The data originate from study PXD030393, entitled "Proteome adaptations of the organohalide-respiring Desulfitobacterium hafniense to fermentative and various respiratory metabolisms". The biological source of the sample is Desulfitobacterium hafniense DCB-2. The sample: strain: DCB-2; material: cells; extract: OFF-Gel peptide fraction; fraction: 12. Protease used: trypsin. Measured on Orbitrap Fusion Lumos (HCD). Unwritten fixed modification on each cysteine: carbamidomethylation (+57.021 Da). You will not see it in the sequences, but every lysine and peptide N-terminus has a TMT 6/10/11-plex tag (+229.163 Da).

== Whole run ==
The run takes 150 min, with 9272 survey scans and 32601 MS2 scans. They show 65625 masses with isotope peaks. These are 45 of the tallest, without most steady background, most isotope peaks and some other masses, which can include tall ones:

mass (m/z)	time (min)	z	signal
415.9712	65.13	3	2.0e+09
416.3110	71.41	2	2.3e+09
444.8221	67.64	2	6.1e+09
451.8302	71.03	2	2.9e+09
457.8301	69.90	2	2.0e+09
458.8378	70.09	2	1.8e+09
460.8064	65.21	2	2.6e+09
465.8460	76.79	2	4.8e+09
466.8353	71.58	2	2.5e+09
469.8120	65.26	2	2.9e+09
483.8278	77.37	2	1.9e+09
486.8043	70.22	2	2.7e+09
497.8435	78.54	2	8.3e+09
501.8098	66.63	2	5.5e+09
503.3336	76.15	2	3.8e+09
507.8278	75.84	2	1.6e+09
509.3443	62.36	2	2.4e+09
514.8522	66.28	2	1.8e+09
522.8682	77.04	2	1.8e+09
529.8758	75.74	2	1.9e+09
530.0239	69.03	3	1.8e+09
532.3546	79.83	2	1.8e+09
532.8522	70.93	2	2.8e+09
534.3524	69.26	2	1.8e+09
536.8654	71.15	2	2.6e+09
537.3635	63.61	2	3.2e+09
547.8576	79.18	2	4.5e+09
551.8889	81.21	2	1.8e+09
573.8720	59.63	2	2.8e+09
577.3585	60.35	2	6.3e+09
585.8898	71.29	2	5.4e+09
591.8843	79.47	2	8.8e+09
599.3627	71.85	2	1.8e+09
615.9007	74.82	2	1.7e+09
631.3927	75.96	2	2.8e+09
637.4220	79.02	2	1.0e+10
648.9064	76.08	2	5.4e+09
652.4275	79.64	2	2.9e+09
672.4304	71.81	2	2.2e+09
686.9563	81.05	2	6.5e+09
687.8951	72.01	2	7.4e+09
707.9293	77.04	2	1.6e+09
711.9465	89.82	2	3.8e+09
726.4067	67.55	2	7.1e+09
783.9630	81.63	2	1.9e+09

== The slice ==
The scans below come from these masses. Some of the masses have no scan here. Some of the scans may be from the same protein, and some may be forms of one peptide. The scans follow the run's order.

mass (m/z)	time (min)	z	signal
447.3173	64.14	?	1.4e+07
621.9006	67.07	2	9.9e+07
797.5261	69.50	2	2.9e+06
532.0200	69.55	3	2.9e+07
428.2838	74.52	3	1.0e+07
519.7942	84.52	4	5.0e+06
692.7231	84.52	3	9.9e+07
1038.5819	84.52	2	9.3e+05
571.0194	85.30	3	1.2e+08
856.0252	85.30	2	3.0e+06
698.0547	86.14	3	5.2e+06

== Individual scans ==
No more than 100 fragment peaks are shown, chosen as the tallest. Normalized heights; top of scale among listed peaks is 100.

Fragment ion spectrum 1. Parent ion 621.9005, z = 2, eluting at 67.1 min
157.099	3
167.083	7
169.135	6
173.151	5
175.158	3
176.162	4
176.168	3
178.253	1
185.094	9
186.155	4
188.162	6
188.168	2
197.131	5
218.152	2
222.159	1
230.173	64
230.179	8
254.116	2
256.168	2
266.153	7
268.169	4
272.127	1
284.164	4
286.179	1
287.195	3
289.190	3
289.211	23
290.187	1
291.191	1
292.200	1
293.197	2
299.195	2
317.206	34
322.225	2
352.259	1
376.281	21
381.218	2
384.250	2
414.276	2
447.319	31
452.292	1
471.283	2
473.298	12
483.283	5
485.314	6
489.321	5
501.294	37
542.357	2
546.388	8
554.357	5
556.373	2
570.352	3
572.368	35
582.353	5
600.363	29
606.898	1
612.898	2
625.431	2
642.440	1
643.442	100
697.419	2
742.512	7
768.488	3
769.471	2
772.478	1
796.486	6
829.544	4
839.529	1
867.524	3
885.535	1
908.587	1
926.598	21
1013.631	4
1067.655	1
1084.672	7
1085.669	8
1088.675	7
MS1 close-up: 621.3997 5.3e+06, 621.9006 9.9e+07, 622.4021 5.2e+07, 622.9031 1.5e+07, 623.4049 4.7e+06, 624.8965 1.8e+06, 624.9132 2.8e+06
Interpreted peaks:
376.281: y1 +K
447.319: y2 +A
546.388: y3 +V
643.442: y4 +P
322.225: y4^2
742.512: y5 +V
829.544: y6 +S
926.598: y7 +P
317.206: b1 +S
501.294: b3 +PS
600.363: b4 +V
697.419: b5 +P
796.486: b6 +V
867.524: b7 +A
625.431: y4-H2O
908.587: y7-H2O
483.283: b3-H2O
582.353: b4-H2O
289.211: a1
473.298: a3
572.368: a4
768.488: a6
839.529: a7
612.898: prec-H2O^2
157.099: int(PS-CO)
167.083: int(PS-H2O)
169.135: int(VP-CO)
185.094: int(PS)
197.131: int(VP)
266.153: int(PSV-H2O)
268.169: int(PVA)
284.164: int(PSV)
381.218: int(PSVP)
230.173: cleaved tag
Interpretation: SPSVPVAK
ID confidence: 0.99
From: Acetyl-CoA carboxylase, biotin carboxyl carrier protein (Dhaf_3508, B8FQ65)

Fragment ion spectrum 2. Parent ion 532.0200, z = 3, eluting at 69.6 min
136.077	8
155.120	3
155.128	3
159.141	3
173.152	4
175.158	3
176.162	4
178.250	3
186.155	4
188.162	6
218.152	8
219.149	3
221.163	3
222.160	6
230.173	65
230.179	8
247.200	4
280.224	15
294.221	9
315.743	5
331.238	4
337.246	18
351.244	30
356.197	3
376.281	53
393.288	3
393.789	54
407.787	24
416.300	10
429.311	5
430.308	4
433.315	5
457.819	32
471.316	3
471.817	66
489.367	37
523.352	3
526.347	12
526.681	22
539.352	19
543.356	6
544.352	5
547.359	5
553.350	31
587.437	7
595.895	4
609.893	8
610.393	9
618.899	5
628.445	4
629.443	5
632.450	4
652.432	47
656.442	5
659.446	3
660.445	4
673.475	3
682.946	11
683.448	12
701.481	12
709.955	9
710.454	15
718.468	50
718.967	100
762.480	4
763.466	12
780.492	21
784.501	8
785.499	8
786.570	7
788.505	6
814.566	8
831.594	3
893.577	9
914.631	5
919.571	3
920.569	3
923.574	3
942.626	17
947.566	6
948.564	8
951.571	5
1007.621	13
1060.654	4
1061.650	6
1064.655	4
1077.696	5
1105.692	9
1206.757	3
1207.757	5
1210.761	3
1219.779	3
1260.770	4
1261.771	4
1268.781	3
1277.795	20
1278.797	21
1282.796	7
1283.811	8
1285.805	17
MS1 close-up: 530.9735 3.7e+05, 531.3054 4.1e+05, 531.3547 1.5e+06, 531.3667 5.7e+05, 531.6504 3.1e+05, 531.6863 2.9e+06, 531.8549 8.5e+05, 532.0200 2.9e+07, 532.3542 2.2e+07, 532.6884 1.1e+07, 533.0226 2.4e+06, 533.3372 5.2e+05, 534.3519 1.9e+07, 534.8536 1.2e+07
Interpreted peaks:
376.281: y1 +K
489.367: y2 +I
652.432: y3 +Y
780.492: y4 +Q
893.577: y5 +L
1007.621: y6 +N
587.437: b1 +K
294.221: b1^2
701.481: b2 +N
351.244: b2^2
814.566: b3 +L
407.787: b3^2
942.626: b4 +Q
471.817: b4^2
1105.692: b5 +Y
553.350: b5^2
609.893: b6^2 +I
762.480: y4-H2O
763.466: y4-NH3
786.570: a3
914.631: a4
1077.696: a5
526.347: prec-NH3^3
356.197: int(NLQ)
136.077: immonium Y
230.173: cleaved tag
526.681: prec-NH3^3 isotope
610.393: b6^2 isotope
Interpretation: KNLQYIK
ID confidence: 0.99
From: Acetyl-CoA carboxylase, biotin carboxyl carrier protein (Dhaf_3508, B8FQ65)

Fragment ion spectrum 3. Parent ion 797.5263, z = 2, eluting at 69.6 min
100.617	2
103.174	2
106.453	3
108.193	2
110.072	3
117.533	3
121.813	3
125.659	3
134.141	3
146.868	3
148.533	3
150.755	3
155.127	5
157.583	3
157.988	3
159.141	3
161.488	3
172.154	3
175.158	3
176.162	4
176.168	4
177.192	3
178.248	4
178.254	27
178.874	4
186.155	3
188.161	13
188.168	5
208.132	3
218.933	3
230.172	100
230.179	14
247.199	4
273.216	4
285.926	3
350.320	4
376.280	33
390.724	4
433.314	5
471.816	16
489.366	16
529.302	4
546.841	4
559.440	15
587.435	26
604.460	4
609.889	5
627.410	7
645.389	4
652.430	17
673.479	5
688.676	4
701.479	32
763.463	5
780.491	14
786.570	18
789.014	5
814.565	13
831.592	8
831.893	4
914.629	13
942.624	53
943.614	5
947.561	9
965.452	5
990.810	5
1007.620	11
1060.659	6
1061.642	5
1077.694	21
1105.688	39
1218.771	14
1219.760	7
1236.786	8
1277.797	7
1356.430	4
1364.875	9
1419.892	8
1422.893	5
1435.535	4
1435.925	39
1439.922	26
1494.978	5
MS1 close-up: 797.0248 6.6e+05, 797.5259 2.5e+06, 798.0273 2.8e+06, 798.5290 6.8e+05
Same neutral mass as scan 2, at another charge and at about the same time. Shared peaks include that scan's b4^2, b5, b6^2, y1, y2, y3, y4 and y6.
Interpreted peaks:
376.280: y1 +K
489.366: y2 +I
652.430: y3 +Y
780.491: y4 +Q
1007.620: y6 +NL
587.435: b1 +K
701.479: b2 +N
814.565: b3 +L
942.624: b4 +Q
471.816: b4^2
1105.688: b5 +Y
1218.771: b6 +I
609.889: b6^2
763.463: y4-NH3
559.440: a1
673.479: a2
786.570: a3
914.629: a4
1077.694: a5
789.014: prec-NH3^2
230.172: cleaved tag
Interpretation: KNLQYIK
ID confidence: 0.99
From: Acetyl-CoA carboxylase, biotin carboxyl carrier protein (Dhaf_3508, B8FQ65)

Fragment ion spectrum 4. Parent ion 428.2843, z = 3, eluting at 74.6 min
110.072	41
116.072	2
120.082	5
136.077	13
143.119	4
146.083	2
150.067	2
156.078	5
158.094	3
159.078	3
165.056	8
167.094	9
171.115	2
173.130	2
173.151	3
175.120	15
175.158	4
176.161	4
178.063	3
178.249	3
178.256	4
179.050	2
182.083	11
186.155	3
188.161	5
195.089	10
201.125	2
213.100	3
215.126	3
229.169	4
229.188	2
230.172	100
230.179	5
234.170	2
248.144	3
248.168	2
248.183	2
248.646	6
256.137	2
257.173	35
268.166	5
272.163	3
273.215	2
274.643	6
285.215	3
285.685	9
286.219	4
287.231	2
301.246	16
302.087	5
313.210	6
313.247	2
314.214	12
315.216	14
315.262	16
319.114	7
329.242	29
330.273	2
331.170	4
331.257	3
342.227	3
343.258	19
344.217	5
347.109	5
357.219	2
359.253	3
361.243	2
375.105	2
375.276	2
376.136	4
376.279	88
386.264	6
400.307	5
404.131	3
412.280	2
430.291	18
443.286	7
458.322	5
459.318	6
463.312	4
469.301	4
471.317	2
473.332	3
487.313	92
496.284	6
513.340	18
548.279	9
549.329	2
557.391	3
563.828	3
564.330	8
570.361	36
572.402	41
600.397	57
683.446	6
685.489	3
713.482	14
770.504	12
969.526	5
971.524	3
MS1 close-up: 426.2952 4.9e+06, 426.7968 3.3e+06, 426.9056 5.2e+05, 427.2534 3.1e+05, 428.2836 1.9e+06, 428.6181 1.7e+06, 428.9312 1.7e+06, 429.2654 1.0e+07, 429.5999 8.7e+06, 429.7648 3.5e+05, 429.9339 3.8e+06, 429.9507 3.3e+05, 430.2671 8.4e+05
Interpreted peaks:
376.279: y1 +K
513.340: y2 +H
257.173: y2^2
570.361: y3 +G
285.685: y3^2
683.446: y4 +L
342.227: y4^2
329.242: b1 +V
430.291: b2 +T
487.313: b3 +G
600.397: b4 +L
713.482: b5 +L
770.504: b6 +G
359.253: y1-NH3
412.280: b2-H2O
469.301: b3-H2O
301.246: a1
459.318: a3
572.402: a4
685.489: a5
143.119: int(GL-CO)
159.078: int(TG)
167.094: int(GH-CO)
171.115: int(GL)
195.089: int(GH)
272.163: int(TGL)
110.072: immonium H
230.172: cleaved tag
Interpretation: VTGLLGHK
ID confidence: 0.99
From: FAD linked oxidase domain protein (Dhaf_4383, B8FVI6)

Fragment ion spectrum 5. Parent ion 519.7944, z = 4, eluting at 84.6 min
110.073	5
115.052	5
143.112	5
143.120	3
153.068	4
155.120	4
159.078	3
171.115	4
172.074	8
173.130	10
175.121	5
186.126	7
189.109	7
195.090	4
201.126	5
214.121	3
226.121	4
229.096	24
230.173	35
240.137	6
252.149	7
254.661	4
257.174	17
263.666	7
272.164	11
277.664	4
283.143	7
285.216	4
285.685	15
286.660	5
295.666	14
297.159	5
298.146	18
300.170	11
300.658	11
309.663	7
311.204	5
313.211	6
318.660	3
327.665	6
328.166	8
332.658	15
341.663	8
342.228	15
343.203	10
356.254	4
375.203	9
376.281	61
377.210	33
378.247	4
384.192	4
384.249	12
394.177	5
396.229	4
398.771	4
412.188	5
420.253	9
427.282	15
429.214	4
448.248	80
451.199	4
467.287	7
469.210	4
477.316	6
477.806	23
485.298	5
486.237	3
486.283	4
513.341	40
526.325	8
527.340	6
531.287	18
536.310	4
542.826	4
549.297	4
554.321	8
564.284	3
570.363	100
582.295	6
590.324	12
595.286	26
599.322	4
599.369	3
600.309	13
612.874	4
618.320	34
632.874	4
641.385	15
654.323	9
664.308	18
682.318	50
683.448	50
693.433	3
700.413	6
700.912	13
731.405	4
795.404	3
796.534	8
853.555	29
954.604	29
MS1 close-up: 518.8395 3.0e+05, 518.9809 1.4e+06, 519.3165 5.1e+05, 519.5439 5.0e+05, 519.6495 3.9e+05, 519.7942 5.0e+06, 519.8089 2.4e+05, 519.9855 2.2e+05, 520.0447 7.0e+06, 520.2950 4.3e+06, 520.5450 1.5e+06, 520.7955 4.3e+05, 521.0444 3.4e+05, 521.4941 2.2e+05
Against scan 4, this peptide measures about 793.32 Da heavier. Shared peaks include that scan's y1, y2, y2^2, y3, y3^2, y4 and y4^2.
Interpreted peaks:
376.281: y1 +K
513.341: y2 +H
257.174: y2^2
570.363: y3 +G
285.685: y3^2
683.448: y4 +L
342.228: y4^2
796.534: y5 +L
398.771: y5^2
853.555: y6 +G
427.282: y6^2
954.604: y7 +T
477.806: y7^2
527.340: y8^2 +V
612.874: y10^2 +GN
641.385: y11^2 +G
377.210: b1 +M(ox)
448.248: b2 +A
595.286: b3 +M(ox)
682.318: b4 +S
795.404: b5 +L
632.874: y11-NH3^2
384.249: b2-CH4SO
531.287: b3-CH4SO
618.320: b4-CH4SO
664.308: b4-H2O
731.405: b5-CH4SO
420.253: a2
654.323: a4
115.052: int(GG)
143.120: int(LG-CO)
159.078: int(TG)
171.115: int(LG)
172.074: int(GN)
173.130: int(SL-CO)
186.126: int(NV-CO)
195.090: int(GH)
201.126: int(SL)
214.121: int(NV)
229.096: int(GGN)
272.164: int(TGL)
328.166: int(GGNV)
110.073: immonium H
230.173: cleaved tag
Interpretation: M(ox)AM(ox)SLGGNVTGLLGHK
ID confidence: 0.99
From: FAD linked oxidase domain protein (Dhaf_4383, B8FVI6)

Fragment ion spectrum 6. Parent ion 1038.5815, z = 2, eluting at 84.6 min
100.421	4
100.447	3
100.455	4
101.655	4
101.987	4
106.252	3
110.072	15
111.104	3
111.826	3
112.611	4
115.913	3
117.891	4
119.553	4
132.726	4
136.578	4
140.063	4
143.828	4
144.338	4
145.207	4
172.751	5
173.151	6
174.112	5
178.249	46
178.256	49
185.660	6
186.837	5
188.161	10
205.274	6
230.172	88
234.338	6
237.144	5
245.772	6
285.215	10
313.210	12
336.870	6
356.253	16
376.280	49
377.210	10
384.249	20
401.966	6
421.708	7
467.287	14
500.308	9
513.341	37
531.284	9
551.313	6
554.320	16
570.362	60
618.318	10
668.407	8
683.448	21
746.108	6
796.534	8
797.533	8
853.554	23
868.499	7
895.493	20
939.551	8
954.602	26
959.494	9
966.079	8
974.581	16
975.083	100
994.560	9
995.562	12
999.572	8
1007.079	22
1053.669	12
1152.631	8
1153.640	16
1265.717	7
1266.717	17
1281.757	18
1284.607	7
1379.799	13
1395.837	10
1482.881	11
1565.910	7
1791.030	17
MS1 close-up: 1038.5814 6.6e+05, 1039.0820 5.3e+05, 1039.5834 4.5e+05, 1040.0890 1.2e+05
The same neutral mass as scan 5, at another charge and at about the same time. The peaks in common include that scan's b1, y1, y2, y3, y4, y5, y6 and y7.
Interpreted peaks:
376.280: y1 +K
513.341: y2 +H
570.362: y3 +G
683.448: y4 +L
796.534: y5 +L
853.554: y6 +G
954.602: y7 +T
1053.669: y8 +V
1281.757: y11 +GGN
377.210: b1 +M(ox)
384.249: b2-CH4SO
531.284: b3-CH4SO
618.318: b4-CH4SO
959.494: b8-CH4SO
110.072: immonium H
230.172: cleaved tag
Interpretation: M(ox)AM(ox)SLGGNVTGLLGHK
ID confidence: 0.99
From: FAD linked oxidase domain protein (Dhaf_4383, B8FVI6)

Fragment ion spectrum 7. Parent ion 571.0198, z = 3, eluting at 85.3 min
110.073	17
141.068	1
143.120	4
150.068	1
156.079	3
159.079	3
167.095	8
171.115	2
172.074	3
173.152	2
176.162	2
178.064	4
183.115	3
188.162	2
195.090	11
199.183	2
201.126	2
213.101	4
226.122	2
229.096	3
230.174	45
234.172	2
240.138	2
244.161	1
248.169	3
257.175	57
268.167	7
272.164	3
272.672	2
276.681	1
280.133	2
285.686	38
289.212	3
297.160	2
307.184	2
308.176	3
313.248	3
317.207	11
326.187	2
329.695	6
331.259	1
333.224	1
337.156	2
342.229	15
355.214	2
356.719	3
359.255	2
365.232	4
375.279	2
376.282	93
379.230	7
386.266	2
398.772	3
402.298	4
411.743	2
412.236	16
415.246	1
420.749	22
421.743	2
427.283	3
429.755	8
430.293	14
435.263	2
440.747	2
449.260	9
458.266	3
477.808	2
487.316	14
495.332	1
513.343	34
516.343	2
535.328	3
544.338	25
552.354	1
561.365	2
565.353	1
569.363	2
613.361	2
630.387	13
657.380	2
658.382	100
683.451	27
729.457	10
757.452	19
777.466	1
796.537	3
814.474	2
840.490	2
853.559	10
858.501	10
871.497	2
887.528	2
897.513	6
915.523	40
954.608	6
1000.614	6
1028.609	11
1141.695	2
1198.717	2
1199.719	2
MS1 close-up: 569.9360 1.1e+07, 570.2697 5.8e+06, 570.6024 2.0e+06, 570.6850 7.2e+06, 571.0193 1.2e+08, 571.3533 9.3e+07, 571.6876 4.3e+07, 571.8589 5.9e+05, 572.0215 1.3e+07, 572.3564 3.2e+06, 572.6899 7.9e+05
Against scan 4, the neutral mass is about 428.21 Da heavier. Recurring here: that scan's y1, y2, y2^2, y3^2, y4 and y4^2. Shifted by that mass: scan 4's b1 to 757.452 (b6 here), b2 to 858.501 (b7 here), b3 to 915.523 (b8 here), b4 to 1028.609 (b9 here), b5 to 1141.695 (b10 here).
Interpreted peaks:
376.282: y1 +K
513.343: y2 +H
257.175: y2^2
285.686: y3^2 +G
683.451: y4 +L
342.229: y4^2
796.537: y5 +L
398.772: y5^2
853.559: y6 +G
427.283: y6^2
954.608: y7 +T
477.808: y7^2
317.207: b1 +S
430.293: b2 +L
487.316: b3 +G
544.338: b4 +G
658.382: b5 +N
757.452: b6 +V
858.501: b7 +T
915.523: b8 +G
1028.609: b9 +L
1141.695: b10 +L
1198.717: b11 +G
359.255: y1-NH3
495.332: y2-H2O
552.354: y3-H2O
840.490: b7-H2O
897.513: b8-H2O
289.212: a1
402.298: a2
516.343: a4
630.387: a5
729.457: a6
887.528: a8
1000.614: a9
141.068: int(TG-H2O)
143.120: int(LG-CO)
159.079: int(TG)
167.095: int(GH-CO)
171.115: int(LG)
172.074: int(GN)
183.115: int(VT-H2O)
195.090: int(GH)
201.126: int(VT)
229.096: int(GGN)
272.164: int(TGL)
308.176: int(LGH)
110.073: immonium H
230.174: cleaved tag
1199.719: b11 isotope
Interpretation: SLGGNVTGLLGHK
ID confidence: 0.99
From: FAD linked oxidase domain protein (Dhaf_4383, B8FVI6)

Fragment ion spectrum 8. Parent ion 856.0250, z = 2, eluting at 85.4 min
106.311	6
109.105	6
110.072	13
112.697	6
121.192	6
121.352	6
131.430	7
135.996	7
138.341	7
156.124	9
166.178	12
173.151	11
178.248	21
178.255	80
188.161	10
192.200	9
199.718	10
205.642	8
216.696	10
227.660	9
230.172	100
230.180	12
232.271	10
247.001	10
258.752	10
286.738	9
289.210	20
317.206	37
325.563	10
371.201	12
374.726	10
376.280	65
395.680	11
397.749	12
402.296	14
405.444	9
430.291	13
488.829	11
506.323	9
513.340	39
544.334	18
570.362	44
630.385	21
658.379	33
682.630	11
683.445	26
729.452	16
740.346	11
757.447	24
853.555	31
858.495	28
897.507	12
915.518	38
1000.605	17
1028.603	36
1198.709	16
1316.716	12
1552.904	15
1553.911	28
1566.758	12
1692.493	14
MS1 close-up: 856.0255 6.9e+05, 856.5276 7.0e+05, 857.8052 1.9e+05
The same neutral mass as scan 7, at another charge and at about the same time. Recurring here: scan 7's b7, b8, b9, b11, y1, y2, y4 and y6.
Interpreted peaks:
376.280: y1 +K
513.340: y2 +H
570.362: y3 +G
683.445: y4 +L
853.555: y6 +GL
317.206: b1 +S
430.291: b2 +L
544.334: b4 +GG
658.379: b5 +N
757.447: b6 +V
858.495: b7 +T
915.518: b8 +G
1028.603: b9 +L
1198.709: b11 +LG
897.507: b8-H2O
289.210: a1
402.296: a2
630.385: a5
729.452: a6
1000.605: a9
110.072: immonium H
230.172: cleaved tag
Interpretation: SLGGNVTGLLGHK
ID confidence: 0.99
From: FAD linked oxidase domain protein (Dhaf_4383, B8FVI6)

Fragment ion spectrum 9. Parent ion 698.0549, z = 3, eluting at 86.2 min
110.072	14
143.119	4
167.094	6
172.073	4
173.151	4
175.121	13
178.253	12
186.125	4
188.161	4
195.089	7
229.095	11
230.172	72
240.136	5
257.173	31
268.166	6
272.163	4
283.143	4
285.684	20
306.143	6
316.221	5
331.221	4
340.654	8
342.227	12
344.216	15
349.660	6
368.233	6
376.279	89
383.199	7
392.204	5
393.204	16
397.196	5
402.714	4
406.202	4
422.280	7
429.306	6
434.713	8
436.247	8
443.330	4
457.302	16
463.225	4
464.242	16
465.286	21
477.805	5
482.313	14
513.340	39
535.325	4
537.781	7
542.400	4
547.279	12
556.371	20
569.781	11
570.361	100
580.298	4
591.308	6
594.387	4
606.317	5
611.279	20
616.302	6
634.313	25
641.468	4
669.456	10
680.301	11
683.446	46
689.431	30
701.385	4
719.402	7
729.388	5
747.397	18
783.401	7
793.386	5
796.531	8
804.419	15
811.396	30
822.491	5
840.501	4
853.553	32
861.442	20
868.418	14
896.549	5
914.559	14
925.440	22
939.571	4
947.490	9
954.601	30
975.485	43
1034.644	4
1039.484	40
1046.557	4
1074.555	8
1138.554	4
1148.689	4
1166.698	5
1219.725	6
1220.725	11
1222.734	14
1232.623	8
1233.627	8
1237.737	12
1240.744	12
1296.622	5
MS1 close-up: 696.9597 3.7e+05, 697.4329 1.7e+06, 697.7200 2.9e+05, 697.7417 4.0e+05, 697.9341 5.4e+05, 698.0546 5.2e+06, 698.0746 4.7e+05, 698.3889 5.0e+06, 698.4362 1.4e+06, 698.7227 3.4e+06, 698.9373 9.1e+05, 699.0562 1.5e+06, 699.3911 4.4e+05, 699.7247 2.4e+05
Against scan 5, the neutral mass is about 15.99 Da heavier. Shared peaks include scan 5's y3, y3^2, y4, y4^2, y5, y6, y7 and y7^2. Shifted by that mass: that scan's b1 to 393.204, b2 to 464.242, b3 to 611.279, b5 to 811.396.
Interpreted peaks:
376.279: y1 +K
513.340: y2 +H
257.173: y2^2
570.361: y3 +G
285.684: y3^2
683.446: y4 +L
342.227: y4^2
796.531: y5 +L
853.553: y6 +G
954.601: y7 +T
477.805: y7^2
393.204: b1 +M(diox)
464.242: b2 +A
611.279: b3 +M(ox)
811.396: b5 +SL
868.418: b6 +G
925.440: b7 +G
1039.484: b8 +N
1138.554: b9 +V
1296.622: b11 +TG
547.279: b3-CH4SO
634.313: b4-CH4SO
680.301: b4-H2O
747.397: b5-CH4SO
793.386: b5-H2O
804.419: b6-CH4SO
861.442: b7-CH4SO
975.485: b8-CH4SO
1074.555: b9-CH4SO
1232.623: b11-CH4SO
436.247: a2
783.401: a5
167.094: int(GH-CO)
172.073: int(GN)
195.089: int(GH)
229.095: int(GGN)
272.163: int(TGL)
110.072: immonium H
230.172: cleaved tag
1233.627: b11-CH4SO isotope
Interpretation: M(diox)AM(ox)SLGGNVTGLLGHK
ID confidence: 0.90
From: FAD linked oxidase domain protein (Dhaf_4383, B8FVI6)

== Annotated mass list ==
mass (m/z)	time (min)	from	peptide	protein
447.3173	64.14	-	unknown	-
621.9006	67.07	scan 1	SPSVPVAK	Acetyl-CoA carboxylase, biotin carboxyl carrier protein (B8FQ65)
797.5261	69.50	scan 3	KNLQYIK	Acetyl-CoA carboxylase, biotin carboxyl carrier protein (B8FQ65)
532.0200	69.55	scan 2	KNLQYIK	Acetyl-CoA carboxylase, biotin carboxyl carrier protein (B8FQ65)
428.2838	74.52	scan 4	VTGLLGHK	FAD linked oxidase domain protein (B8FVI6)
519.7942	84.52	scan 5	M(ox)AM(ox)SLGGNVTGLLGHK	FAD linked oxidase domain protein (B8FVI6)
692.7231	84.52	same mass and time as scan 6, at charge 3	M(ox)AM(ox)SLGGNVTGLLGHK	FAD linked oxidase domain protein (B8FVI6)
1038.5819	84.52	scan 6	M(ox)AM(ox)SLGGNVTGLLGHK	FAD linked oxidase domain protein (B8FVI6)
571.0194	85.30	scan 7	SLGGNVTGLLGHK	FAD linked oxidase domain protein (B8FVI6)
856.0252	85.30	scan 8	SLGGNVTGLLGHK	FAD linked oxidase domain protein (B8FVI6)
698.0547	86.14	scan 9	M(diox)AM(ox)SLGGNVTGLLGHK	FAD linked oxidase domain protein (B8FVI6)

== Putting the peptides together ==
- Scans 1, 2 and 3: 2 peptides of Acetyl-CoA carboxylase, biotin carboxyl carrier protein (Dhaf_3508, B8FQ65). These scans cover residues 451-458 and 543-549 of its 621 residues.
- Scans 4, 5, 6, 7, 8 and 9: 3 peptides of FAD linked oxidase domain protein (Dhaf_4383, B8FVI6). These scans cover residues 375-390 of its 430 residues.